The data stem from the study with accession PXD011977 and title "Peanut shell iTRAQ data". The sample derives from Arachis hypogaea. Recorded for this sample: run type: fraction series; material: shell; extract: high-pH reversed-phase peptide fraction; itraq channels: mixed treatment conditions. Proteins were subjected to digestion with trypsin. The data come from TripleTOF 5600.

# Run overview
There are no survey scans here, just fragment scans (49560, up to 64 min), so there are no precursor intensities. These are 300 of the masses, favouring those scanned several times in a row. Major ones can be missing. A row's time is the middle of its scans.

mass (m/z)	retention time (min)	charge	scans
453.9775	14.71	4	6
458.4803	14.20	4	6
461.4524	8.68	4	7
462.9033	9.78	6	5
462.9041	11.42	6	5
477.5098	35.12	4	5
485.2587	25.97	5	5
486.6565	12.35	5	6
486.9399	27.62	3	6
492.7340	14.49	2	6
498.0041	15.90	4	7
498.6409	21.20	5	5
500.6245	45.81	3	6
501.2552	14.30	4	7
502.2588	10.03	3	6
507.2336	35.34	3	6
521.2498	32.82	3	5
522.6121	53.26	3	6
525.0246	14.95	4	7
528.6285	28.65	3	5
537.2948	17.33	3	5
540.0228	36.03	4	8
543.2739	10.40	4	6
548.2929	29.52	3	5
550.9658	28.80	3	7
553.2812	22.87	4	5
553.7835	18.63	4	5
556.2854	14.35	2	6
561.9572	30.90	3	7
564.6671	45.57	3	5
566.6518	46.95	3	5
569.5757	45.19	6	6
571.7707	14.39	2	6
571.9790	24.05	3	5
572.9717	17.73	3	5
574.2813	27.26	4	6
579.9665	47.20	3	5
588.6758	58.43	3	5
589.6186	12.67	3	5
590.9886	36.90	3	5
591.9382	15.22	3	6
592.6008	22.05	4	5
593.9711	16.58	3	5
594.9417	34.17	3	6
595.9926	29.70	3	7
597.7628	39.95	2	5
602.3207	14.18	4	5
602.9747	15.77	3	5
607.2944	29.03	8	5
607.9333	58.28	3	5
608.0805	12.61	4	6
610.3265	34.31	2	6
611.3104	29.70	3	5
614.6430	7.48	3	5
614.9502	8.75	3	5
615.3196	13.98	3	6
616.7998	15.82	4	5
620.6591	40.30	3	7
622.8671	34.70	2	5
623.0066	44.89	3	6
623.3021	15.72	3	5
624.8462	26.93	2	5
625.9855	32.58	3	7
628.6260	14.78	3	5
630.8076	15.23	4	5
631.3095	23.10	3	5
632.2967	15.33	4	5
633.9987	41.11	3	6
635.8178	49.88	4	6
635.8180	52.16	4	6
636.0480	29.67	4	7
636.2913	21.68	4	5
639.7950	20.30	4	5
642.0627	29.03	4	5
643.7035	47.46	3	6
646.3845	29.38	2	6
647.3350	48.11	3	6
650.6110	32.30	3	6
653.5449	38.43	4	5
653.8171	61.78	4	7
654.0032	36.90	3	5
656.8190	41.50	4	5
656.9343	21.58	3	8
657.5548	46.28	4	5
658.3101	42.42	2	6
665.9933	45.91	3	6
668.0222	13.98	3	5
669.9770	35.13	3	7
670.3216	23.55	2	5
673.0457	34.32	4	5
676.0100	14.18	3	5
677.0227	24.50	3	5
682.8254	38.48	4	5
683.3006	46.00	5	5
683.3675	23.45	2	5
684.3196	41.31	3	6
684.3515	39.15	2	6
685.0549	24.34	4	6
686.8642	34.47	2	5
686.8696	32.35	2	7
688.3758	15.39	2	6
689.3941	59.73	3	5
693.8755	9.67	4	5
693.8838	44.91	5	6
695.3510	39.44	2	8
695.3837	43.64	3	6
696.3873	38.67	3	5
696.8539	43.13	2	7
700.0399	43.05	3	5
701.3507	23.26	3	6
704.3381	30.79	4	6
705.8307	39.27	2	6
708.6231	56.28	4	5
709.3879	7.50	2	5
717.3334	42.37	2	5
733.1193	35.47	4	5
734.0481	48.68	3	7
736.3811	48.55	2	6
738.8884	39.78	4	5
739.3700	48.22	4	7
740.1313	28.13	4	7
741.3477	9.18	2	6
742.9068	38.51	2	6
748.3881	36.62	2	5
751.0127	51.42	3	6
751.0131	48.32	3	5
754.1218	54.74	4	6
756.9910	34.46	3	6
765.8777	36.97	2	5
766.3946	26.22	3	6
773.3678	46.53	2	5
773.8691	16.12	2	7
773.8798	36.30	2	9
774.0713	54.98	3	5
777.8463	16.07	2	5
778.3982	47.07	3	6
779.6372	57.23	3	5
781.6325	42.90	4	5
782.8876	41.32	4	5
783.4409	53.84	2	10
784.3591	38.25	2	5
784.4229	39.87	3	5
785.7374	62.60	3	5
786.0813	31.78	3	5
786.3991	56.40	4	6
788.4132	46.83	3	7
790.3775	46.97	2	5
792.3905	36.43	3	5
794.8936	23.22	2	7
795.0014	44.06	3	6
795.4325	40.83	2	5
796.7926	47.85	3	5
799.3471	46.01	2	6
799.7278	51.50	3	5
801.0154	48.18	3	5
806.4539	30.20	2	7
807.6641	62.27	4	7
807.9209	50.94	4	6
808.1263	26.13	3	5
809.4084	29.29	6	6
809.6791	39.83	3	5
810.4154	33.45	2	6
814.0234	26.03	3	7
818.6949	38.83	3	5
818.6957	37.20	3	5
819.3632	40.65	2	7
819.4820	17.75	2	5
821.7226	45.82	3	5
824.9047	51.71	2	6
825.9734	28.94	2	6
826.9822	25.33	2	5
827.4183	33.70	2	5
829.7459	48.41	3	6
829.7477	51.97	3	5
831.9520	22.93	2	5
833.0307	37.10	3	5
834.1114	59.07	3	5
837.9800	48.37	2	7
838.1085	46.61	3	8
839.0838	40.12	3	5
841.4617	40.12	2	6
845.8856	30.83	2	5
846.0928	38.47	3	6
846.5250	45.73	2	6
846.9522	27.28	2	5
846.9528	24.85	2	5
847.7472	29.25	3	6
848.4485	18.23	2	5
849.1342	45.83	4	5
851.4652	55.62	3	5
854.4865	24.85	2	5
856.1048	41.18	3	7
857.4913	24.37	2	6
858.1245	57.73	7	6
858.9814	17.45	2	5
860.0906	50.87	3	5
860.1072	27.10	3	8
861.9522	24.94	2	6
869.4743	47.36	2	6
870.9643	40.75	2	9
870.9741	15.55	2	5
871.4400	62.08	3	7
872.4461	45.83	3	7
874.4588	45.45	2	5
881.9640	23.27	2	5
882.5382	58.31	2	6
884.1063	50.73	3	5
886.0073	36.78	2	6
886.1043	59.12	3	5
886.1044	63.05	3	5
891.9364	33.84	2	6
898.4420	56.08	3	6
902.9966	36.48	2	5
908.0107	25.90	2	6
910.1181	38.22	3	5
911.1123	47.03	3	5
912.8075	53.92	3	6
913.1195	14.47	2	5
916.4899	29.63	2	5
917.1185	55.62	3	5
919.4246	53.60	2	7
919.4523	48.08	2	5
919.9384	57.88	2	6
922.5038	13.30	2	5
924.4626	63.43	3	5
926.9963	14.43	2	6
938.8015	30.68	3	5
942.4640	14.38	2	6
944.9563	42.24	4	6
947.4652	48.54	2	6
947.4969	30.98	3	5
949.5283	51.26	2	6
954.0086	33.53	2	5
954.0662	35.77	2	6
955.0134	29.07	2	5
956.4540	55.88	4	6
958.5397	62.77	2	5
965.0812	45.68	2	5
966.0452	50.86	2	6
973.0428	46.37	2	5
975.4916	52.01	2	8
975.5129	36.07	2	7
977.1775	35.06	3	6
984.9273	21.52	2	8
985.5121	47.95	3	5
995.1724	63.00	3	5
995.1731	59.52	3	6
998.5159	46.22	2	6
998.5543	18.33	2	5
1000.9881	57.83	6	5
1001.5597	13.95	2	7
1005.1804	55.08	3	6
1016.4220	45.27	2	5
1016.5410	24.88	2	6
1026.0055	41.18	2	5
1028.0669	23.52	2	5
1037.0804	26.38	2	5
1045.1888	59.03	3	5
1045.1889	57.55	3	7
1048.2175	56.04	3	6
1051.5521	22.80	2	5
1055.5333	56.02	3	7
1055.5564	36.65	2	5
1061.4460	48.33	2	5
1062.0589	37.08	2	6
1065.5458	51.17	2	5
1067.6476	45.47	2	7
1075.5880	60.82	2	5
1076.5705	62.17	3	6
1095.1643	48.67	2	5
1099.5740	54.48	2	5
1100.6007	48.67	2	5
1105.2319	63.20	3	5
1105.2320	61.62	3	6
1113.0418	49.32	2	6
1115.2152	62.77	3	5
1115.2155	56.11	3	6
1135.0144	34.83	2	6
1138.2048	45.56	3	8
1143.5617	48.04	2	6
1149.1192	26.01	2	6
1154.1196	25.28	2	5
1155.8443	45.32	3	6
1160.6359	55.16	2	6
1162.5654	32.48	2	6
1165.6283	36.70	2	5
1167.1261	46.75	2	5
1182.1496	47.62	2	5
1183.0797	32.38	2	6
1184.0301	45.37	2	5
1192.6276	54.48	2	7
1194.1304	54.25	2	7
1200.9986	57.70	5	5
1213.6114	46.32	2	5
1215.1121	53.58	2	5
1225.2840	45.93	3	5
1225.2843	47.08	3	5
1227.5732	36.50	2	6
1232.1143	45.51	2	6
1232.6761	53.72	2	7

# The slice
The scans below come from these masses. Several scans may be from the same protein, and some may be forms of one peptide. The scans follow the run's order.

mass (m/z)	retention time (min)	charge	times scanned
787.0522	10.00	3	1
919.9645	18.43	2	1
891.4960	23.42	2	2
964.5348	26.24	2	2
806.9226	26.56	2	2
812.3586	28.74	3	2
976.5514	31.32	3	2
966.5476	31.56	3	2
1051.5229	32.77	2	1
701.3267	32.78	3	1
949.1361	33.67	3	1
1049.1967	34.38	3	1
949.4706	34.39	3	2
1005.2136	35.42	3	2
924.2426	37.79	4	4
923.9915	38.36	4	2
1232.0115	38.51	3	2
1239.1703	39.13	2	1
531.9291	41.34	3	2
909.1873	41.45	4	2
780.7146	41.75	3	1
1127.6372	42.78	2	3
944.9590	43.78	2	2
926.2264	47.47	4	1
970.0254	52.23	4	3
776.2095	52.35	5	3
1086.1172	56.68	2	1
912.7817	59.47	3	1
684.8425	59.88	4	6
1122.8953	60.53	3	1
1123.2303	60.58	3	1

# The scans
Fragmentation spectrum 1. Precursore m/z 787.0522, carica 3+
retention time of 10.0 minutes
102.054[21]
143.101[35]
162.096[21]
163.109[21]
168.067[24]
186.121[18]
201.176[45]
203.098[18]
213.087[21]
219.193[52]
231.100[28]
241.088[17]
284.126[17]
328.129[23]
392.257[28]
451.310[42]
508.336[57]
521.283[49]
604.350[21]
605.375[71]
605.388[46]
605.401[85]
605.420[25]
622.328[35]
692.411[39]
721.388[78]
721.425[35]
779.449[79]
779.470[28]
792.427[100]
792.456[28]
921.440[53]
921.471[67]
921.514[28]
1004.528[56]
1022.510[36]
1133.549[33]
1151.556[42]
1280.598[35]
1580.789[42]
Fragment annotation:
451.31,y1 +K[iTRAQ8plex]
508.34,y2 +G
605.39,y3 +P
692.41,y4 +S
779.45,y5 +S
521.28,b2 +[iTRAQ8plex]-SE
622.33,b3 +T
721.39,b4 +V
792.43,b5 +A
921.47,b6 +E
1022.51,b7 +T
1151.56,b8 +E
1280.60,b9 +E
1004.53,b7-H2O
1133.55,b8-H2O
102.05,imm(E)
Matches:
1. [iTRAQ8plex]-SETVAETEESNVSSPGK[iTRAQ8plex], probability 99%
Source protein: Low-temperature-induced 65 kDa protein (Ahy_A09g042483, A0A445BG34)

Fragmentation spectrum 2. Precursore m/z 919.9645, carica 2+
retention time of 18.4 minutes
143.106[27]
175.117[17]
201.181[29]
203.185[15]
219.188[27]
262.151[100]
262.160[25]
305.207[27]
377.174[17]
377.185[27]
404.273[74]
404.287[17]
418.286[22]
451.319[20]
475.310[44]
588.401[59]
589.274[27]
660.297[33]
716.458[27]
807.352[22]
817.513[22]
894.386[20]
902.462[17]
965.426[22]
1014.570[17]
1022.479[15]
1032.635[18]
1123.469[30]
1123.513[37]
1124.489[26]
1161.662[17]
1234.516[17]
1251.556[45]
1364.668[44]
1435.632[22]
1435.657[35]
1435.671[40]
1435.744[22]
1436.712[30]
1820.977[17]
Fragment annotation:
175.12,y1 +R
262.15,y2 +S
377.17,y3 +D
589.27,y5 +PD
660.30,y6 +A
807.35,y7 +F
894.39,y8 +S
965.43,y9 +A
1022.48,y10 +G
1123.51,y11 +T
1251.56,y12 +Q
1364.67,y13 +L
1435.67,y14 +A
404.29,b1 +[iTRAQ8plex]-V
475.31,b2 +A
588.40,b3 +L
716.46,b4 +Q
817.51,b5 +T
1032.64,b8 +GAS
1234.52,y12-NH3
1014.57,b8-H2O
1161.66,b9-H2O
377.19,int ASFA
305.21,whole tag
Matches:
1. [iTRAQ8plex]-VALQTGASFAPDDSR, probability 99%
Source protein: Protein SGT1 homolog (Ahy_A05g024661, A0A445D6C3)

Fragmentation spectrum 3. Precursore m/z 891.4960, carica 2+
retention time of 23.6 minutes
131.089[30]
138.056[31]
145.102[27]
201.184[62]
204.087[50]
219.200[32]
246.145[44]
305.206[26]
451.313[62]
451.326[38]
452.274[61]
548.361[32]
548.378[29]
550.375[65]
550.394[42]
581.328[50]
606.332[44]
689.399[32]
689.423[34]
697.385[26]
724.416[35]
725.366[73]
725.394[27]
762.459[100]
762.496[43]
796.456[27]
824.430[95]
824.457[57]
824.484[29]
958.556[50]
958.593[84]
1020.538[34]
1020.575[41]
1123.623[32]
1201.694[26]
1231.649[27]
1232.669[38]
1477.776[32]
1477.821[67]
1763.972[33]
Fragment annotation:
451.31,y1 +K[iTRAQ8plex]
550.39,y2 +V
762.46,y4 +PD
958.59,y6 +PV
1201.69,y9 +GSV
452.27,b1 +[iTRAQ8plex]-F
581.33,b2 +E
725.37,b4 +GS
824.46,b5 +V
1020.58,b7 +PV
1232.67,b9 +PD
697.39,a4
796.46,a5
Matches:
1. [iTRAQ8plex]-FEGSVPVPDVK[iTRAQ8plex], probability 99%
Source protein: Enoyl reductase (ER) domain-containing protein (Ahy_B06g085054, A0A444YTE4)

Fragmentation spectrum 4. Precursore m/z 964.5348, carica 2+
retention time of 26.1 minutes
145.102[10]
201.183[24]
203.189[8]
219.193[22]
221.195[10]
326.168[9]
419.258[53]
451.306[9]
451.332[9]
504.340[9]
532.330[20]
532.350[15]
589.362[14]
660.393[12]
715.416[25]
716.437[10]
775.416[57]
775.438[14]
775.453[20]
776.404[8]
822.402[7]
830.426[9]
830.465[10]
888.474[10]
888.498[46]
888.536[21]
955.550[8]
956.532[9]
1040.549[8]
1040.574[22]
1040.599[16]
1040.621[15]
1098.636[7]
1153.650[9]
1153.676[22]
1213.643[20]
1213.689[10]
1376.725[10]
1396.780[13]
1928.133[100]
Fragment annotation:
451.31,y1 +K[iTRAQ8plex]
715.42,y3 +YT
830.47,y4 +D
1040.60,y6 +PI
1153.68,y7 +L
1396.78,y10 +GAD
419.26,b1 +[iTRAQ8plex]-N
532.33,b2 +L
589.36,b3 +G
660.39,b4 +A
775.42,b5 +D
888.50,b6 +L
1098.64,b8 +PI
1213.69,b9 +D
1376.73,b10 +Y
504.34,a2
955.55,parent-H2O++
326.17,int DLP
Matches:
1. [iTRAQ8plex]-NLGADLPIDYTK[iTRAQ8plex], probability 99%
Source protein: Enoyl reductase (ER) domain-containing protein (Ahy_B06g085054, A0A444YTE4)

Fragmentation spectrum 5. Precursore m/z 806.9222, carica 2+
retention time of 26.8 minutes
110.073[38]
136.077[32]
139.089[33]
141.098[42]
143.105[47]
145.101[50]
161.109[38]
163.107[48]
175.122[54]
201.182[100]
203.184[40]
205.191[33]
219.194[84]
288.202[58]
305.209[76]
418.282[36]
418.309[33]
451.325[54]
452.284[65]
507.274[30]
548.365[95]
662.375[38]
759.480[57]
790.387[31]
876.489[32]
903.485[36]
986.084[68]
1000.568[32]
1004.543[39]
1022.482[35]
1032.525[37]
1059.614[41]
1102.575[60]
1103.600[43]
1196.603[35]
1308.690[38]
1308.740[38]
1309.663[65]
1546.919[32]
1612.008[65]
Fragment annotation:
175.12,y1 +R
288.20,y2 +I
790.39,y8
903.49,y9 +I
1032.53,y10 +E
418.31,b1 +[iTRAQ8plex]-L
1196.60,b9
136.08,imm(Y)
305.21,whole tag
Matches:
1. [iTRAQ8plex]-LYEIGAGTSEIR, probability 99%
Source protein: Isovaleryl-CoA dehydrogenase, mitochondrial (Ahy_B03g068491, A0A445A9V4)

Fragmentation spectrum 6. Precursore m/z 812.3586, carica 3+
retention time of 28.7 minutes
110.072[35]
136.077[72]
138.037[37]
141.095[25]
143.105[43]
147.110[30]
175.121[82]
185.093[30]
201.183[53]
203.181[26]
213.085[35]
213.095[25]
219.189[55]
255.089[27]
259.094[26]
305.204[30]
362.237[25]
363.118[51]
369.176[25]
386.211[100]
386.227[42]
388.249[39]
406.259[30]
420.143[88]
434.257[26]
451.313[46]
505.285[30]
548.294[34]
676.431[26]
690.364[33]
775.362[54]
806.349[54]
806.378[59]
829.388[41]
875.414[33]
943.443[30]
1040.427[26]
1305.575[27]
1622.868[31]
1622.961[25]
Fragment annotation:
175.12,y1 +R
775.36,y6
406.26,b1 +[iTRAQ8plex]-T
829.39,b4 +YME
943.44,b5 +N
806.38,parent-H2O+++
136.08,imm(Y)
Matches:
1. [iTRAQ8plex]-TYMENTSPDFAVGENWNR, probability 90%
Source protein: Alpha-amylase (Ahy_B06g086024, A0A444YWK1)

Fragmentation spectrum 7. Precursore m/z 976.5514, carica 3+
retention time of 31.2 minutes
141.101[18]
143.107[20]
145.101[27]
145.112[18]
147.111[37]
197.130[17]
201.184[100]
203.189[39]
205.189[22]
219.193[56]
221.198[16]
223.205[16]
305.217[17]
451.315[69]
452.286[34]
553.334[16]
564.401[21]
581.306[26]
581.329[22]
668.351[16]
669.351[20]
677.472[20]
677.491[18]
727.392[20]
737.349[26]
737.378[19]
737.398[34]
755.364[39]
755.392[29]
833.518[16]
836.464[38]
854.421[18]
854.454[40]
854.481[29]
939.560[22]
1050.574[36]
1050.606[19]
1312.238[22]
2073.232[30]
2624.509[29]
Fragment annotation:
451.32,y1 +K[iTRAQ8plex]
564.40,y2 +I
677.49,y3 +L
833.52,y9++
939.56,y11++ +PD
452.29,b1 +[iTRAQ8plex]-F
581.33,b2 +E
668.35,b3 +S
755.39,b4 +S
854.45,b5 +V
1050.57,b7 +PV
737.38,b4-H2O
836.46,b5-H2O
553.33,a2
727.39,a4
305.22,whole tag
Matches:
1. [iTRAQ8plex]-FESSVPVPDVK[iTRAQ8plex]DDQVLIK[iTRAQ8plex], probability 99%
Source protein: a variant or close relative of Enoyl reductase (ER) domain-containing protein (Ahy_B06g085054, A0A444YTE4)

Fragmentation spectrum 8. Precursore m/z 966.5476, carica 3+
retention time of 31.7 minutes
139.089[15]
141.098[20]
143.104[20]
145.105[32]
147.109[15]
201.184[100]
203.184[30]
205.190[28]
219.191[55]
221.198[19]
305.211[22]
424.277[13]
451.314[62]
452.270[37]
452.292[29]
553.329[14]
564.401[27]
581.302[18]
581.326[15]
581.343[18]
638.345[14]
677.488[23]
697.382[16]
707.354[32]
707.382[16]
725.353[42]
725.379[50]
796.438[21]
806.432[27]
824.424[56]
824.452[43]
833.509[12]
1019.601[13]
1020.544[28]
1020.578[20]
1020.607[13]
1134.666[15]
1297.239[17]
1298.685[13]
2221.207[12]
Against scan 3, this peptide measures about 1115.64 Da heavier. Shared peaks include that scan's b1, b2, b4, b5, b7 and y1.
Fragment annotation:
451.31,y1 +K[iTRAQ8plex]
564.40,y2 +I
677.49,y3 +L
1134.67,y7
833.51,y9++ +VK[iTRAQ8plex]
452.27,b1 +[iTRAQ8plex]-F
581.33,b2 +E
638.35,b3 +G
725.38,b4 +S
824.45,b5 +V
1020.58,b7 +PV
2221.21,b15
707.35,b4-H2O
806.43,b5-H2O
424.28,a1
553.33,a2
697.38,a4
305.21,whole tag
Matches:
1. [iTRAQ8plex]-FEGSVPVPDVK[iTRAQ8plex]DDQVLIK[iTRAQ8plex], probability 99%
Source protein: Enoyl reductase (ER) domain-containing protein (Ahy_B06g085054, A0A444YTE4)

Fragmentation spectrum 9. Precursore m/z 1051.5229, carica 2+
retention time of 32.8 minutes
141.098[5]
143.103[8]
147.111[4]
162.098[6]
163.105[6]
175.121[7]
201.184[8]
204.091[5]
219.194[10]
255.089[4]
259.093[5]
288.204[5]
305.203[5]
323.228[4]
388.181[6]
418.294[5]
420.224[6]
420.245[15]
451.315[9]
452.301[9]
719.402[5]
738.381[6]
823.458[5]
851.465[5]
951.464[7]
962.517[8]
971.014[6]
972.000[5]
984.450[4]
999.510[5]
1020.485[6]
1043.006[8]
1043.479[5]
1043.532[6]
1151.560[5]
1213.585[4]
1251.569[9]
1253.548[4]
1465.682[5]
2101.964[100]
Fragment annotation:
175.12,y1 +R
951.46,y8
1251.57,y11 +GQD
420.25,b1 +[iTRAQ8plex]-D
738.38,b4 +GNF
851.47,b5 +I
1151.56,b8 +GQD
1043.01,parent-NH3++
Matches:
1. [iTRAQ8plex]-DGNFIGQDEFAGPFQR, probability 90%
Source protein: RING-type domain-containing protein (Ahy_B03g067437, A0A445A6T2)

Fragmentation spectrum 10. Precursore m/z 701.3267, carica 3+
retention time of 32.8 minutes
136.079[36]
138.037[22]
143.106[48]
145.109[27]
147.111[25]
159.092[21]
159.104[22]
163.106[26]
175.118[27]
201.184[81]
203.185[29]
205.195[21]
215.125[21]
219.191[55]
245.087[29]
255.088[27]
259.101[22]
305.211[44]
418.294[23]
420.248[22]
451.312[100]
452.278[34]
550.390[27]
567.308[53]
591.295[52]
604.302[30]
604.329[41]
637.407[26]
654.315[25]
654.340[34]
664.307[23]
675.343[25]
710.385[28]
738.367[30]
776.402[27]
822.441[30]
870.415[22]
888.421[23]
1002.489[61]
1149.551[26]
Same neutral mass as scan 9, in a different charge state and at about the same time. Shared peaks include that scan's b1, b4 and y1.
Fragment annotation:
175.12,y1 +R
604.33,y5
675.34,y6 +A
822.44,y7 +F
420.25,b1 +[iTRAQ8plex]-D
591.30,b3 +GN
738.37,b4 +F
710.39,a4
305.21,whole tag
Matches:
1. [iTRAQ8plex]-DGNFIGQDEFAGPFQR, probability 90%
Source protein: RING-type domain-containing protein (Ahy_B03g067437, A0A445A6T2)

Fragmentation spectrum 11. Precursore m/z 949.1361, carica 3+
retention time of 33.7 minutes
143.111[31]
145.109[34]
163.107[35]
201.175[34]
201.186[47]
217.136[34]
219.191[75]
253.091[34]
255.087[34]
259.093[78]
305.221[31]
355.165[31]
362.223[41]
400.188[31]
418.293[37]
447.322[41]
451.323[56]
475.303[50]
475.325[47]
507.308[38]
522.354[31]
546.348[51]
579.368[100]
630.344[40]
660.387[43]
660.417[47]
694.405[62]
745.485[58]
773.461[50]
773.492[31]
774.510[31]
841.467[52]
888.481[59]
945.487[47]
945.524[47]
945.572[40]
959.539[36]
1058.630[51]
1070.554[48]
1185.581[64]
Fragment annotation:
451.32,y1 +K[iTRAQ8plex]
522.35,y2 +A
579.37,y3 +G
694.41,y4 +D
841.47,y5 +F
1070.55,y8 +GGD
1185.58,y9 +D
362.22,b1 +[iTRAQ8plex]-G
475.33,b2 +L
546.35,b3 +A
660.39,b5 +GG
773.49,b6 +L
447.32,a2
745.49,a6
Matches:
1. [iTRAQ8plex]-GLAGGLNGLNSSAMIDGGDFDGAK[iTRAQ8plex], probability 99%
Source protein: NADPH-protochlorophyllide oxidoreductase (Ahy_A08g040226, A0A445BZ81)

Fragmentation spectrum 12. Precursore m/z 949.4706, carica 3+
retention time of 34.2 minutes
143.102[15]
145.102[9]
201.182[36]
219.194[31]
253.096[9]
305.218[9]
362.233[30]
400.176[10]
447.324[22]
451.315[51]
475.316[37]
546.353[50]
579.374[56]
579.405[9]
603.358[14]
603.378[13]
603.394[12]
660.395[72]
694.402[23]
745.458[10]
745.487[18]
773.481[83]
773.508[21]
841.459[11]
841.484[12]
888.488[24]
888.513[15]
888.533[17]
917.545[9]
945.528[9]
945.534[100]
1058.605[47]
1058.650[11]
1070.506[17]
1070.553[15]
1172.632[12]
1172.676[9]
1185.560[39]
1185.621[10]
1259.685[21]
Against scan 11, the neutral mass is about 1.00 Da heavier. Recurring here: that scan's b3, b5, b6, y1, y3, y4, y8 and y9.
Fragment annotation:
451.32,y1 +K[iTRAQ8plex]
579.37,y3 +GA
694.40,y4 +D
1070.55,y8
1185.56,y9 +D
362.23,b1 +[iTRAQ8plex]-G
475.32,b2 +L
546.35,b3 +A
603.38,b4 +G
660.40,b5 +G
773.48,b6 +L
888.51,b7 +N[Deamidated]
945.53,b8 +G
1058.61,b9 +L
1259.69,b11 +NS
447.32,a2
745.49,a6
917.55,a8
400.18,int N[Deamidated]GLN
Matches:
1. [iTRAQ8plex]-GLAGGLN[Deamidated]GLNSSAMIDGGDFDGAK[iTRAQ8plex], probability 99%
Source protein: NADPH-protochlorophyllide oxidoreductase (Ahy_A08g040226, A0A445BZ81)

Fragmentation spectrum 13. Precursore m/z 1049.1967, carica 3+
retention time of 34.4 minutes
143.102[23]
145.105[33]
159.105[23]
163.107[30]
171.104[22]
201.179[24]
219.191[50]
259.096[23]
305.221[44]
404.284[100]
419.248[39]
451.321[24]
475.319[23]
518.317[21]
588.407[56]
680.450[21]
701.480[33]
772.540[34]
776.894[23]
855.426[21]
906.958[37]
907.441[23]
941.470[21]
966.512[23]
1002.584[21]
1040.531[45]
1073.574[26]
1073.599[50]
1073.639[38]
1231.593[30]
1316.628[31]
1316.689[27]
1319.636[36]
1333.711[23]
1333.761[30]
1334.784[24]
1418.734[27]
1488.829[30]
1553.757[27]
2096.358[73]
Fragment annotation:
451.32,y1 +K[iTRAQ8plex]
966.51,y6
776.89,y12++
906.96,y14++ +PY
404.28,b1 +[iTRAQ8plex]-V
475.32,b2 +A
588.41,b3 +I
701.48,b4 +L
772.54,b5 +A
1002.58,b7 +N[Deamidated]D
1073.60,b8 +A
1333.71,b10 +PY
1316.69,b10-NH3
Matches:
1. [iTRAQ8plex]-VAILAN[Deamidated]DAPYPYPSGDMVNEANSK[iTRAQ8plex], probability 85%
Source protein: Multicopper oxidase (Ahy_A09g042159, A0A445BEY2)

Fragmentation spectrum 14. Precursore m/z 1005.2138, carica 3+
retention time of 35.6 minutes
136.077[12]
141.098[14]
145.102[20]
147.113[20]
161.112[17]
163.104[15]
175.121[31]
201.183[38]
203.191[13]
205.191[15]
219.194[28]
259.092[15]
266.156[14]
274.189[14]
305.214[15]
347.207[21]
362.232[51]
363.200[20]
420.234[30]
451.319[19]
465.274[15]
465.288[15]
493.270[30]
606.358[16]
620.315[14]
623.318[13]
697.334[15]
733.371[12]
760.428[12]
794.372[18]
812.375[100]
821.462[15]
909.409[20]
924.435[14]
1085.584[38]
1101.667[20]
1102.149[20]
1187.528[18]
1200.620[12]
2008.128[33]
Fragment annotation:
451.32,y1 +K[iTRAQ8plex]
2008.13,y12
1101.67,y14++ +PP
420.23,b1 +[iTRAQ8plex]-D
697.33,b3 +YN
812.38,b4 +D
909.41,b5 +P
794.37,b4-H2O
363.20,int PPPA
136.08,imm(Y)
305.21,whole tag
Matches:
1. [iTRAQ8plex]-DYNDPPPAPLIDFEELK[iTRAQ8plex]K[iTRAQ8plex], probability 90%
Source protein: Aquaporin (Ahy_A08g039306, A0A445BVX6)

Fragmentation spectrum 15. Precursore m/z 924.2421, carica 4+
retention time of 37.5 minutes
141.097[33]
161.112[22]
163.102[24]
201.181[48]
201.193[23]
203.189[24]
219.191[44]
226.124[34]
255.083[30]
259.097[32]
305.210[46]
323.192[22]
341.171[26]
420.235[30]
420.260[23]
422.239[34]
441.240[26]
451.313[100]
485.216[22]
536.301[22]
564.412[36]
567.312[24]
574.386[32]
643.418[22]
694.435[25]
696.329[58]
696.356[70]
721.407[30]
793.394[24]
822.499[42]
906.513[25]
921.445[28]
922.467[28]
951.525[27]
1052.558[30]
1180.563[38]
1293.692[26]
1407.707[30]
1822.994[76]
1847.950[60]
Fragment annotation:
451.31,y1 +K[iTRAQ8plex]
564.41,y2 +L
822.50,y4 +EE
951.53,y5 +E
1052.56,y6 +T
420.24,b1 +[iTRAQ8plex]-D
567.31,b2 +F
696.36,b3 +E
793.39,b4 +P
921.45,b5 +Q
1180.56,b7 +MQ
1822.99,b10 +PLK[iTRAQ8plex]
422.24,int PPVQ
485.22,int PQMQ
305.21,whole tag
Matches:
1. [iTRAQ8plex]-DFEPQMQPLK[iTRAQ8plex]PPVQLGEVTEEELK[iTRAQ8plex], probability 99%
Source protein: Cytochrome b5 heme-binding domain-containing protein (Ahy_A05g021999, A0A445CZB2)

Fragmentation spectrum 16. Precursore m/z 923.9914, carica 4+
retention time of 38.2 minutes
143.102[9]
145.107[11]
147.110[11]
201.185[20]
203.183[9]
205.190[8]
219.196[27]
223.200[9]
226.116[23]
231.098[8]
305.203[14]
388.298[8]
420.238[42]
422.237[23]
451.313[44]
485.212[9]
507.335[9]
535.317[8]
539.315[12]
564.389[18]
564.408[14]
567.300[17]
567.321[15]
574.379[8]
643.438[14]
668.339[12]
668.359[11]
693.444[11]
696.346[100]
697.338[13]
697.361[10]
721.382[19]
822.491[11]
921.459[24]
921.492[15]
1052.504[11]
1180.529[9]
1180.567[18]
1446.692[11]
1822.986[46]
Fragment annotation:
451.31,y1 +K[iTRAQ8plex]
564.41,y2 +L
693.44,y3 +E
822.49,y4 +E
420.24,b1 +[iTRAQ8plex]-D
567.30,b2 +F
696.35,b3 +E
921.46,b5 +PQ
567.32,y7-H2O++
539.32,a2
668.36,a3
226.12,int PQ
231.10,int TE
422.24,int PPVQ
535.32,int PPVQL
643.44,int PLK[iTRAQ8plex]
697.34,b3 isotope
697.36,b3 isotope
Matches:
1. [iTRAQ8plex]-DFEPQM[Oxidation]Q[Ammonia-loss]PLK[iTRAQ8plex]PPVQLGEVTEEELK[iTRAQ8plex], probability 15%
2. [iTRAQ8plex]-DFEPQM[Oxidation]QPLK[iTRAQ8plex]PPVQ[Ammonia-loss]LGEVTEEELK[iTRAQ8plex], probability 15%
Source protein: Cytochrome b5 heme-binding domain-containing protein (Ahy_A05g021999, A0A445CZB2), if the peptide is right

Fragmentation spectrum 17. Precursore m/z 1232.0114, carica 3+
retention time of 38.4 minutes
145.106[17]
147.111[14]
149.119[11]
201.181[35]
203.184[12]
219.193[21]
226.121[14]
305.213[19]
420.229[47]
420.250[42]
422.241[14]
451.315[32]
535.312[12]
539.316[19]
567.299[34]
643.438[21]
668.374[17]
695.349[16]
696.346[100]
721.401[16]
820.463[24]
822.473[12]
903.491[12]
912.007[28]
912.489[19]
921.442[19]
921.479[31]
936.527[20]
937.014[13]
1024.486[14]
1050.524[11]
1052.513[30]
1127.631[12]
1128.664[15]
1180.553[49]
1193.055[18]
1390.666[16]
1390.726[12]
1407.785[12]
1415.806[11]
Same neutral mass as scan 15, in a different charge state. The peaks in common include that scan's b1, b2, b3, b7 and y1.
Fragment annotation:
451.32,y1 +K[iTRAQ8plex]
822.47,y4 +EEL
936.53,y14++
420.23,b1 +[iTRAQ8plex]-D
567.30,b2 +F
696.35,b3 +E
921.48,b5 +PQ
1052.51,b6 +M
1180.55,b7 +Q
1390.73,b9 +PL
912.01,b10++ +K[iTRAQ8plex]
903.49,b10-NH3++
539.32,a2
668.37,a3
226.12,int PQ
422.24,int PPVQ
643.44,int PLK[iTRAQ8plex]
695.35,int PQMQPL
305.21,whole tag
937.01,y14++ isotope
Matches:
1. [iTRAQ8plex]-DFEPQMQPLK[iTRAQ8plex]PPVQLGEVTEEELK[iTRAQ8plex], probability 90%
Source protein: Cytochrome b5 heme-binding domain-containing protein (Ahy_A05g021999, A0A445CZB2)

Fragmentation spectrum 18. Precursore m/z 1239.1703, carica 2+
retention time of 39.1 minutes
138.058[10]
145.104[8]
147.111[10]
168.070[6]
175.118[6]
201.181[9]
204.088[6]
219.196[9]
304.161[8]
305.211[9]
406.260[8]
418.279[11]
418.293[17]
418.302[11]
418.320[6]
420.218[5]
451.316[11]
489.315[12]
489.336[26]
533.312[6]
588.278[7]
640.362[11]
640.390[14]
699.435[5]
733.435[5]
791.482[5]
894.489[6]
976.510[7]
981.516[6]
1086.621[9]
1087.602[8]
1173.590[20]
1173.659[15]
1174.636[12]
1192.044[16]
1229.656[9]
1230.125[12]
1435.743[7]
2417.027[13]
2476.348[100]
Fragment annotation:
175.12,y1 +R
640.39,y6
1086.62,y10
1173.66,y11 +S
1435.74,y13 +FD
418.29,b1 +[iTRAQ8plex]-I
489.34,b2 +A
1230.13,parent-H2O++
Matches:
1. [iTRAQ8plex]-IAPGLASQFDSPYSVPSIAPR, probability 90%
Source protein: Peptidase S9 prolyl oligopeptidase catalytic domain-containing protein (Ahy_A10g048149, A0A445B4E2)

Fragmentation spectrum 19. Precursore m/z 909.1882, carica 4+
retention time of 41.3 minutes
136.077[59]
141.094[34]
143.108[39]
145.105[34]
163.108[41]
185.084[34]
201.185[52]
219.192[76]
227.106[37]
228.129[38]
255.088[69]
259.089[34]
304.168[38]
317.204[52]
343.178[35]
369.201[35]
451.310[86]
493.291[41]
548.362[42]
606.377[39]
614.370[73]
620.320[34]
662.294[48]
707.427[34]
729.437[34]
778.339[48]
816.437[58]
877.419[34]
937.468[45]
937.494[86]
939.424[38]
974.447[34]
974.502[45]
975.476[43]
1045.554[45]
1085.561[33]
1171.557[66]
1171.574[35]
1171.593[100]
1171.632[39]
Fragment annotation:
451.31,y1 +K[iTRAQ8plex]
614.37,y2 +Y
729.44,y3 +D
816.44,y4 +S
974.50,y6 +SA
1045.55,y7 +A
493.29,b2 +[iTRAQ8plex]-TS
606.38,b3 +L
707.43,b4 +T
937.47,b6 +DD
1171.57,b8 +FS
1171.59,y9-H2O
136.08,imm(Y)
Matches:
1. [iTRAQ8plex]-TSLTDDFSPESSYNVVVLGEGSASASDYK[iTRAQ8plex], probability 90%
Source protein: NAD(P)-binding domain-containing protein (Ahy_B03g068348, A0A445A9P7)

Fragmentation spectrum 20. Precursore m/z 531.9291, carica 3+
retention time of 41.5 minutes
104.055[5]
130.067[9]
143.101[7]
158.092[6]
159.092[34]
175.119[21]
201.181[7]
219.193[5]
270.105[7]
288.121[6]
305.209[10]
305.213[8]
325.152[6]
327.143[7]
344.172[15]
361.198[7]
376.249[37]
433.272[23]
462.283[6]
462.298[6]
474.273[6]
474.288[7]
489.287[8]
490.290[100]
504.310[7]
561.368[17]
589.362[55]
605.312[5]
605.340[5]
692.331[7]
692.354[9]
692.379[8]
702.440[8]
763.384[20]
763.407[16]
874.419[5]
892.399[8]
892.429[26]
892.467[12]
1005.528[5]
Fragment annotation: none
Matches: no confident match

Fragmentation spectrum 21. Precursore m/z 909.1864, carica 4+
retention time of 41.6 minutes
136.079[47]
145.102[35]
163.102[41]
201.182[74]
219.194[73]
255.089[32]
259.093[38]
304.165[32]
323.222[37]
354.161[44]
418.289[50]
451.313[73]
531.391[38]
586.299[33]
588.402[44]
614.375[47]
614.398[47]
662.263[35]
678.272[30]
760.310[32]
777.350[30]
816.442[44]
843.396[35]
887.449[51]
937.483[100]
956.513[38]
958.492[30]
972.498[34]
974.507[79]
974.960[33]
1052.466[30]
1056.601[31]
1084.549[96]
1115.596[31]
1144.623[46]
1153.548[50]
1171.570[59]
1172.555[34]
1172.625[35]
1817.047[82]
Same precursor as scan 19 and at about the same time. The peaks in common include scan 19's b6, b8, y1, y2, y4 and y6.
Fragment annotation:
451.31,y1 +K[iTRAQ8plex]
614.38,y2 +Y
816.44,y4 +SD
887.45,y5 +A
974.51,y6 +S
937.48,b6
1084.55,b7 +F
1171.57,b8 +S
956.51,y6-H2O
1172.56,y9-NH3
586.30,y9-H2O++
1153.55,b8-H2O
678.27,int PESSYN
136.08,imm(Y)
Matches:
1. [iTRAQ8plex]-TSLTDDFSPESSYNVVVLGEGSASASDYK[iTRAQ8plex], probability 90%
Source protein: NAD(P)-binding domain-containing protein (Ahy_B03g068348, A0A445A9P7)

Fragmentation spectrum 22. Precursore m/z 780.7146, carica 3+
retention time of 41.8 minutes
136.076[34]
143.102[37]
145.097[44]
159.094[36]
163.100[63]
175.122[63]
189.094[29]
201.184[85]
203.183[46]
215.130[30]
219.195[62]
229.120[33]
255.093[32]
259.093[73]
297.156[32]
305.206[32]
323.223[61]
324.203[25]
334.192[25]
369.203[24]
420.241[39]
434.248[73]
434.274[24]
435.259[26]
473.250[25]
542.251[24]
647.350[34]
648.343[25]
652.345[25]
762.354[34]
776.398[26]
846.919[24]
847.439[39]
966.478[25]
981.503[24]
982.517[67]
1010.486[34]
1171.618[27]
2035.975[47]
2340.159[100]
Fragment annotation:
175.12,y1 +R
846.92,y14++
434.25,b1 +[iTRAQ8plex]-E
648.34,b3 +VD
966.48,b14++
776.40,b11-NH3++
2340.16,parent
159.09,imm(W)
305.21,whole tag
435.26,b1 isotope
Matches:
1. [iTRAQ8plex]-EVDWSSPPRPLSEFFSR, probability 90%
Source protein: PRA1 family protein (Ahy_A04g019621, A0A445DGC9)

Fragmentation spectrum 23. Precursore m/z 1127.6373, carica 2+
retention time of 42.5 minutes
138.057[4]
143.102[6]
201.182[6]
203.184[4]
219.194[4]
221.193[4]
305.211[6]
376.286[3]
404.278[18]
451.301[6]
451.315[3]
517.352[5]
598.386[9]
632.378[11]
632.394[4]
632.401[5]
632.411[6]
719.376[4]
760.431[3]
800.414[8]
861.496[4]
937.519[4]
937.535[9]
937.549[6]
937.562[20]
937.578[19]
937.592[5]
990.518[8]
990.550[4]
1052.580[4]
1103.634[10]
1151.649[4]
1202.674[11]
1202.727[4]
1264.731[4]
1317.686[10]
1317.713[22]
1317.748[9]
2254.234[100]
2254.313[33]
Fragment annotation:
451.32,y1 +K[iTRAQ8plex]
598.39,y2 +F
937.56,y5 +PEI
1052.58,y6 +D
1151.65,y7 +V
1264.73,y8 +L
404.28,b1 +[iTRAQ8plex]-V
517.35,b2 +L
632.39,b3 +D
760.43,b4 +Q
861.50,b5 +T
990.55,b6 +E
1103.63,b7 +L
1202.67,b8 +V
1317.71,b9 +D
376.29,a1
305.21,whole tag
Matches:
1. [iTRAQ8plex]-VLDQTELVDPEIFK[iTRAQ8plex], probability 99%
Source protein: Multicopper oxidase (Ahy_A09g042159, A0A445BEY2)

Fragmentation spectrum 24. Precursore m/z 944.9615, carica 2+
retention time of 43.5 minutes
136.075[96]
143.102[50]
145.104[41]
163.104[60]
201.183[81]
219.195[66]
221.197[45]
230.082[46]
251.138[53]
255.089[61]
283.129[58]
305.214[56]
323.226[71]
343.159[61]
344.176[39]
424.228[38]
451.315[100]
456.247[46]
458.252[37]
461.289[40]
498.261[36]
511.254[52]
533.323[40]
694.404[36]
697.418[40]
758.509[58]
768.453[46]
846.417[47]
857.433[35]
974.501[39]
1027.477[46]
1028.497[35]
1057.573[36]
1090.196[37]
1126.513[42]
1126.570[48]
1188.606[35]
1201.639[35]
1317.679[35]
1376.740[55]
Fragment annotation: none
Matches: no confident match

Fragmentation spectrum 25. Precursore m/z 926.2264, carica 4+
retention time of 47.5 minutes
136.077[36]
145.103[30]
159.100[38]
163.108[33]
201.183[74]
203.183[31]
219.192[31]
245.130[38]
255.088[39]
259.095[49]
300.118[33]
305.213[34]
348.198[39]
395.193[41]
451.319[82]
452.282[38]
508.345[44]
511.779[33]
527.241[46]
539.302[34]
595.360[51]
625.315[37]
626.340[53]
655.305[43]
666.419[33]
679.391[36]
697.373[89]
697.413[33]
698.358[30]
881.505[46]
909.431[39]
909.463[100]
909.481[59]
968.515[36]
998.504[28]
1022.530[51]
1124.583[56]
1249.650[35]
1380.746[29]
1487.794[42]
Fragment annotation:
451.32,y1 +K[iTRAQ8plex]
508.35,y2 +G
595.36,y3 +S
666.42,y4 +A
881.51,y7 +GGT
968.52,y8 +S
1124.58,y10 +GV
452.28,b1 +[iTRAQ8plex]-F
539.30,b2 +S
626.34,b3 +S
697.37,b4 +A
909.46,b6 +PD
1022.53,b7 +L
1380.75,b11
679.39,b4-H2O
1249.65,b10-H2O
245.13,int PF
300.12,int SPD
527.24,int PDSLN
655.31,int PDSLNQ
305.21,whole tag
Matches:
1. [iTRAQ8plex]-FSSAPDLSSALSPDSLNQPFVIGVSGGTASGK[iTRAQ8plex], probability 90%
Source protein: Uridine kinase (Ahy_B06g084787, A0A444YSR8)

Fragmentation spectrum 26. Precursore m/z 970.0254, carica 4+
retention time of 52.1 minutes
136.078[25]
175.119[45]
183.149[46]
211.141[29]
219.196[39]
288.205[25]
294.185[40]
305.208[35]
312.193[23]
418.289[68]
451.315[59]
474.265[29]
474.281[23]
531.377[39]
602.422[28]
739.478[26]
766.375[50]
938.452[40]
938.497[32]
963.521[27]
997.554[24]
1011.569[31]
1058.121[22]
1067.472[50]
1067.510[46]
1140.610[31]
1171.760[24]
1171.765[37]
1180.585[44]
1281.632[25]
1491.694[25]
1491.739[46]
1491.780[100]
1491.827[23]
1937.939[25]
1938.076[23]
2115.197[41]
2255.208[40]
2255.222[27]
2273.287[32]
Fragment annotation:
175.12,y1 +R
474.27,y4 +GLE
766.38,y6 +YE
938.45,y8 +TA
1067.51,y9 +E
1180.59,y10 +I
1281.63,y11 +T
1491.78,y13 +PL
418.29,b1 +[iTRAQ8plex]-L
531.38,b2 +L
602.42,b3 +A
739.48,b4 +H
1171.77,b5 +K[iTRAQ8plex]
2115.20,b14
1058.12,b14++
2273.29,b16 +AS
2255.22,b16-H2O
183.15,int LP-CO
211.14,int LP
294.19,int PLT-H2O
312.19,int PLT
136.08,imm(Y)
305.21,whole tag
Matches:
1. [iTRAQ8plex]-LLAHK[iTRAQ8plex]PQNLSFGEAASLPLTIETAYEGLER, probability 99%
Source protein: Enoyl reductase (ER) domain-containing protein (Ahy_B06g085054, A0A444YTE4)

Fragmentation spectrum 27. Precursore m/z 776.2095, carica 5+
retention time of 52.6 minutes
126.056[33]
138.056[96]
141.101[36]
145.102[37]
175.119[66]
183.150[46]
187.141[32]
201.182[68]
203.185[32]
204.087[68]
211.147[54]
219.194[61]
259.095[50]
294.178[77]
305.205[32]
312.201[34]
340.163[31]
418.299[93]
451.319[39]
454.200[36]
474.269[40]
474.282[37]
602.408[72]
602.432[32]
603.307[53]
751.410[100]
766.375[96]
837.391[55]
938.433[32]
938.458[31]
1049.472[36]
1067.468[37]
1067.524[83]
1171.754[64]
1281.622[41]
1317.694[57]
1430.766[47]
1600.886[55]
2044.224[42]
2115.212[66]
The same neutral mass as scan 26, in a different charge state. The peaks in common include scan 26's b5, b14, y1, y4, y6, y8, y9 and y11.
Fragment annotation:
175.12,y1 +R
474.27,y4 +GLE
603.31,y5 +E
766.38,y6 +Y
837.39,y7 +A
938.46,y8 +T
1067.52,y9 +E
1281.62,y11 +TI
418.30,b1 +[iTRAQ8plex]-L
602.41,b3 +LA
1171.75,b5 +HK[iTRAQ8plex]
2044.22,b13
2115.21,b14 +A
1049.47,y9-H2O
340.16,int PQN
Matches:
1. [iTRAQ8plex]-LLAHK[iTRAQ8plex]PQNLSFGEAASLPLTIETAYEGLER, probability 90%
Source protein: Enoyl reductase (ER) domain-containing protein (Ahy_B06g085054, A0A444YTE4)

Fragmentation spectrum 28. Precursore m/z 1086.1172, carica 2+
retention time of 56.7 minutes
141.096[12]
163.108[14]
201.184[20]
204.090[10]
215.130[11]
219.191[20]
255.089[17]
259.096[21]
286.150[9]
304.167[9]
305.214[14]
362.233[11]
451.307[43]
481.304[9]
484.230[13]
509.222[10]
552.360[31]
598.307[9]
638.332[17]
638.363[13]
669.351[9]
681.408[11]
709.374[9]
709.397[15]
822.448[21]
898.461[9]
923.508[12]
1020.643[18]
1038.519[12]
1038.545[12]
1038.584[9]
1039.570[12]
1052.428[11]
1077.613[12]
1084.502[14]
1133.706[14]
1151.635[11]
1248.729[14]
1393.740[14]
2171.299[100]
Fragment annotation:
451.31,y1 +K[iTRAQ8plex]
552.36,y2 +T
1020.64,y6
1133.71,y7 +I
1248.73,y8 +D
362.23,b1 +[iTRAQ8plex]-G
638.33,b3 +FE
709.37,b4 +A
822.45,b5 +L
923.51,b6 +T
1038.55,b7 +D
1151.64,b8 +I
1393.74,b10 +QN
481.30,a2
1077.61,parent-NH3++
305.21,whole tag
Matches:
1. [iTRAQ8plex]-GFEALTDIQNLLTK[iTRAQ8plex], probability 99%
Source protein: Poly [ADP-ribose] polymerase (Ahy_B06g079884, A0A444YGG5)

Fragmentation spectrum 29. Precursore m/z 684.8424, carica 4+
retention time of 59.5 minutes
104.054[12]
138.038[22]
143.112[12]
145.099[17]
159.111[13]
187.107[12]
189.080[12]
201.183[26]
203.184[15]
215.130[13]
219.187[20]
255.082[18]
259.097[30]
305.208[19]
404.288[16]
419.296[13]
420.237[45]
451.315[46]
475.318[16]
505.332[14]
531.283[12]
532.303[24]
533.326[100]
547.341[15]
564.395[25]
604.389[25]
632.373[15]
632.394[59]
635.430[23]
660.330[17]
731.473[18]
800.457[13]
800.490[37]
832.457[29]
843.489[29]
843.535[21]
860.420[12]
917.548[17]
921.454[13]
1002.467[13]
Fragment annotation:
531.28,y4
660.33,y5 +E
860.42,y7 +AE
1002.47,y9 +AA
404.29,b1 +[iTRAQ8plex]-V
475.32,b2 +A
832.46,b5 +NEN
104.05,imm(M)
305.21,whole tag
Matches:
1. [iTRAQ8plex]-VANENIEGLMMDIAAAEEEINR, probability 90%
Source protein: Paramyosin (Ahy_B03g062314, A0A444ZU73)

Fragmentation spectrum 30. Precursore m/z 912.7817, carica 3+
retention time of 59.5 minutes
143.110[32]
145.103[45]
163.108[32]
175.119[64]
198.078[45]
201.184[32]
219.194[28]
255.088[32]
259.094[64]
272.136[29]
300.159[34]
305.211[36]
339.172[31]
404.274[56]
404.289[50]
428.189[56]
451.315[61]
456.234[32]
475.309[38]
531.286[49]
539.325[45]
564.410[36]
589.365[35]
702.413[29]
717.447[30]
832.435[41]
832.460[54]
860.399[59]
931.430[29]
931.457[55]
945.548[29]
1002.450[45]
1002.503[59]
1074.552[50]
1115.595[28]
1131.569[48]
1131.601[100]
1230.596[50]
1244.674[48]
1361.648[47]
Same neutral mass as scan 29, in a different charge state and at about the same time. The peaks in common include that scan's b2, y4 and y7.
Fragment annotation:
175.12,y1 +R
531.29,y4 +EIN
860.40,y7 +AEE
931.46,y8 +A
1002.50,y9 +A
1115.60,y10 +I
1230.60,y11 +D
1361.65,y12 +M
404.27,b1 +[iTRAQ8plex]-V
475.31,b2 +A
589.37,b3 +N
832.44,b5 +EN
945.55,b6 +I
1074.55,b7 +E
1131.60,b8 +G
1244.67,b9 +L
272.14,y2-NH3
259.09,int EE
300.16,int IEG
305.21,whole tag
Matches:
1. [iTRAQ8plex]-VANENIEGLMMDIAAAEEEINR, probability 99%
Source protein: Paramyosin (Ahy_B03g062314, A0A444ZU73)

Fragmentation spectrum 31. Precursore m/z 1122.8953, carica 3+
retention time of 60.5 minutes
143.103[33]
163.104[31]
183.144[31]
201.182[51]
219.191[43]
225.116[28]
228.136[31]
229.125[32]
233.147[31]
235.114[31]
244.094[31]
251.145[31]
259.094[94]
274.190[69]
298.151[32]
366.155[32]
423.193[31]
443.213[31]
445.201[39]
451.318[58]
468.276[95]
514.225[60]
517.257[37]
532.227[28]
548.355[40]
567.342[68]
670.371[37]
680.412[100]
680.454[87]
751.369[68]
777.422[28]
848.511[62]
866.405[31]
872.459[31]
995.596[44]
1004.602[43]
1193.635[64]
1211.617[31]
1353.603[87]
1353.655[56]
Fragment annotation:
274.19,y2 +VR
517.26,y4 +QD
751.37,y6 +SF
866.41,y7 +D
1353.60,y11
468.28,b1 +[iTRAQ8plex]-Y
567.34,b2 +V
680.41,b3 +L
848.51,b5 +PA
995.60,b6 +F
1211.62,b8 +ES
1193.64,b8-H2O
228.14,int LN
244.09,int NE
445.20,int PAFE
Matches:
1. [iTRAQ8plex]-YVLPAFESVFDLNLTPNEFDSFQDVR, probability 90%
Source protein: Lipoxygenase (Pnlox2, Q4JME7)

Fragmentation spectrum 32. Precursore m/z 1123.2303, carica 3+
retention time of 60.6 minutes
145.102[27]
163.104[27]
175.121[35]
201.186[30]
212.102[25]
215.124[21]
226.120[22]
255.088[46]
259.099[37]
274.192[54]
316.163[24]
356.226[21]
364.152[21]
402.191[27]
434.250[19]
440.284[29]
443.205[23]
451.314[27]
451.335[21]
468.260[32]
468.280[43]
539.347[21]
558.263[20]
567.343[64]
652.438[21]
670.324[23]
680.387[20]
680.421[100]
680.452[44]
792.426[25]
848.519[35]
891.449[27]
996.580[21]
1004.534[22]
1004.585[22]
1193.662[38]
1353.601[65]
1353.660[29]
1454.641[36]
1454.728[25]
Fragment annotation:
175.12,y1 +R
274.19,y2 +V
1353.60,y11
1454.64,y12 +T
468.28,b1 +[iTRAQ8plex]-Y
567.34,b2 +V
680.42,b3 +L
848.52,b5 +PA
1193.66,b8-H2O
440.28,a1
539.35,a2
652.44,a3
212.10,int PN
316.16,int PAF
364.15,int FES
Matches:
1. [iTRAQ8plex]-YVLPAFESVFDLNLTPNEFDSFQDVR selected as M+1, probability 80%
2. [iTRAQ8plex]-YVLPAFESVFDLN[Deamidated]LTPNEFDSFQDVR, probability 10%
Source protein: Lipoxygenase (Pnlox2, Q4JME7)

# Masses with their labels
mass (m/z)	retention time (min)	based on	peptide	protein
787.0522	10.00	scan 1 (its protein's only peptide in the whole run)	[iTRAQ8plex]-SETVAETEESNVSSPGK[iTRAQ8plex]	Low-temperature-induced 65 kDa protein (A0A445BG34) (rests on one peptide)
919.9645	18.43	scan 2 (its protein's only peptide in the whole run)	[iTRAQ8plex]-VALQTGASFAPDDSR	Protein SGT1 homolog (A0A445D6C3) (rests on one peptide)
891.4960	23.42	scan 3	[iTRAQ8plex]-FEGSVPVPDVK[iTRAQ8plex]	Enoyl reductase (ER) domain-containing protein (A0A444YTE4)
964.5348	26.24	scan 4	[iTRAQ8plex]-NLGADLPIDYTK[iTRAQ8plex]	Enoyl reductase (ER) domain-containing protein (A0A444YTE4)
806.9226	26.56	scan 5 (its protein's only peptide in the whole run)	[iTRAQ8plex]-LYEIGAGTSEIR	Isovaleryl-CoA dehydrogenase, mitochondrial (A0A445A9V4) (rests on one peptide)
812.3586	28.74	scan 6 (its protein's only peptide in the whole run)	[iTRAQ8plex]-TYMENTSPDFAVGENWNR	Alpha-amylase (A0A444YWK1) (rests on one peptide)
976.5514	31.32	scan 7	[iTRAQ8plex]-FESSVPVPDVK[iTRAQ8plex]DDQVLIK[iTRAQ8plex]	a variant or close relative of Enoyl reductase (ER) domain-containing protein (A0A444YTE4)
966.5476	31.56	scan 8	[iTRAQ8plex]-FEGSVPVPDVK[iTRAQ8plex]DDQVLIK[iTRAQ8plex]	Enoyl reductase (ER) domain-containing protein (A0A444YTE4)
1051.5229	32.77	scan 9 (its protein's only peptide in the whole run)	[iTRAQ8plex]-DGNFIGQDEFAGPFQR	RING-type domain-containing protein (A0A445A6T2) (rests on one peptide)
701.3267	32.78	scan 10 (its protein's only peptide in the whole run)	[iTRAQ8plex]-DGNFIGQDEFAGPFQR	RING-type domain-containing protein (A0A445A6T2) (rests on one peptide)
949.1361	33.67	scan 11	[iTRAQ8plex]-GLAGGLNGLNSSAMIDGGDFDGAK[iTRAQ8plex]	NADPH-protochlorophyllide oxidoreductase (A0A445BZ81)
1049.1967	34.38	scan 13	[iTRAQ8plex]-VAILAN[Deamidated]DAPYPYPSGDMVNEANSK[iTRAQ8plex]	Multicopper oxidase (A0A445BEY2)
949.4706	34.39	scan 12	[iTRAQ8plex]-GLAGGLN[Deamidated]GLNSSAMIDGGDFDGAK[iTRAQ8plex]	NADPH-protochlorophyllide oxidoreductase (A0A445BZ81)
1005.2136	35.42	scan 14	[iTRAQ8plex]-DYNDPPPAPLIDFEELK[iTRAQ8plex]K[iTRAQ8plex]	Aquaporin (A0A445BVX6)
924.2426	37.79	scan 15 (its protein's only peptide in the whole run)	[iTRAQ8plex]-DFEPQMQPLK[iTRAQ8plex]PPVQLGEVTEEELK[iTRAQ8plex]	Cytochrome b5 heme-binding domain-containing protein (A0A445CZB2) (rests on one peptide)
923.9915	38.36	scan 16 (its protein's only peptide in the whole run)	[iTRAQ8plex]-DFEPQM[Oxidation]Q[Ammonia-loss]PLK[iTRAQ8plex]PPVQLGEVTEEELK[iTRAQ8plex] (only a guess)	Cytochrome b5 heme-binding domain-containing protein (A0A445CZB2), if the peptide is right (rests on one peptide)
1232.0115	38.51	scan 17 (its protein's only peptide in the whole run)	[iTRAQ8plex]-DFEPQMQPLK[iTRAQ8plex]PPVQLGEVTEEELK[iTRAQ8plex]	Cytochrome b5 heme-binding domain-containing protein (A0A445CZB2) (rests on one peptide)
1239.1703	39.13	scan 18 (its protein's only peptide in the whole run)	[iTRAQ8plex]-IAPGLASQFDSPYSVPSIAPR	Peptidase S9 prolyl oligopeptidase catalytic domain-containing protein (A0A445B4E2) (rests on one peptide)
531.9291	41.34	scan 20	no label	-
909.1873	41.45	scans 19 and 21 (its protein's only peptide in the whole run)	[iTRAQ8plex]-TSLTDDFSPESSYNVVVLGEGSASASDYK[iTRAQ8plex]	NAD(P)-binding domain-containing protein (A0A445A9P7) (rests on one peptide)
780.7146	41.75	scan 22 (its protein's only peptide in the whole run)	[iTRAQ8plex]-EVDWSSPPRPLSEFFSR	PRA1 family protein (A0A445DGC9) (rests on one peptide)
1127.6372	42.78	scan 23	[iTRAQ8plex]-VLDQTELVDPEIFK[iTRAQ8plex]	Multicopper oxidase (A0A445BEY2)
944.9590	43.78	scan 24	no label	-
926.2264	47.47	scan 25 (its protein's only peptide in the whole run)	[iTRAQ8plex]-FSSAPDLSSALSPDSLNQPFVIGVSGGTASGK[iTRAQ8plex]	Uridine kinase (A0A444YSR8) (rests on one peptide)
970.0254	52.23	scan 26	[iTRAQ8plex]-LLAHK[iTRAQ8plex]PQNLSFGEAASLPLTIETAYEGLER	Enoyl reductase (ER) domain-containing protein (A0A444YTE4)
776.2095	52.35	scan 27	[iTRAQ8plex]-LLAHK[iTRAQ8plex]PQNLSFGEAASLPLTIETAYEGLER	Enoyl reductase (ER) domain-containing protein (A0A444YTE4)
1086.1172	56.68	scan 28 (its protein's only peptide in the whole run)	[iTRAQ8plex]-GFEALTDIQNLLTK[iTRAQ8plex]	Poly [ADP-ribose] polymerase (A0A444YGG5) (rests on one peptide)
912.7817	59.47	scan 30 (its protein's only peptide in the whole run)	[iTRAQ8plex]-VANENIEGLMMDIAAAEEEINR	Paramyosin (A0A444ZU73) (rests on one peptide)
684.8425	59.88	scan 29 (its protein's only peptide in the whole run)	[iTRAQ8plex]-VANENIEGLMMDIAAAEEEINR	Paramyosin (A0A444ZU73) (rests on one peptide)
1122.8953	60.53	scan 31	[iTRAQ8plex]-YVLPAFESVFDLNLTPNEFDSFQDVR	Pnlox2
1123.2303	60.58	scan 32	[iTRAQ8plex]-YVLPAFESVFDLNLTPNEFDSFQDVR selected as M+1 (uncertain)	Pnlox2

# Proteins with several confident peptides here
- Scans 3, 4, 7, 8, 26 and 27: 5 peptides of Enoyl reductase (ER) domain-containing protein (Ahy_B06g085054, A0A444YTE4) or of its close relatives.
- Scans 13 and 23: 2 peptides of Multicopper oxidase (Ahy_A09g042159, A0A445BEY2). These scans cover residues 352-375 and 472-485 of its 576 residues.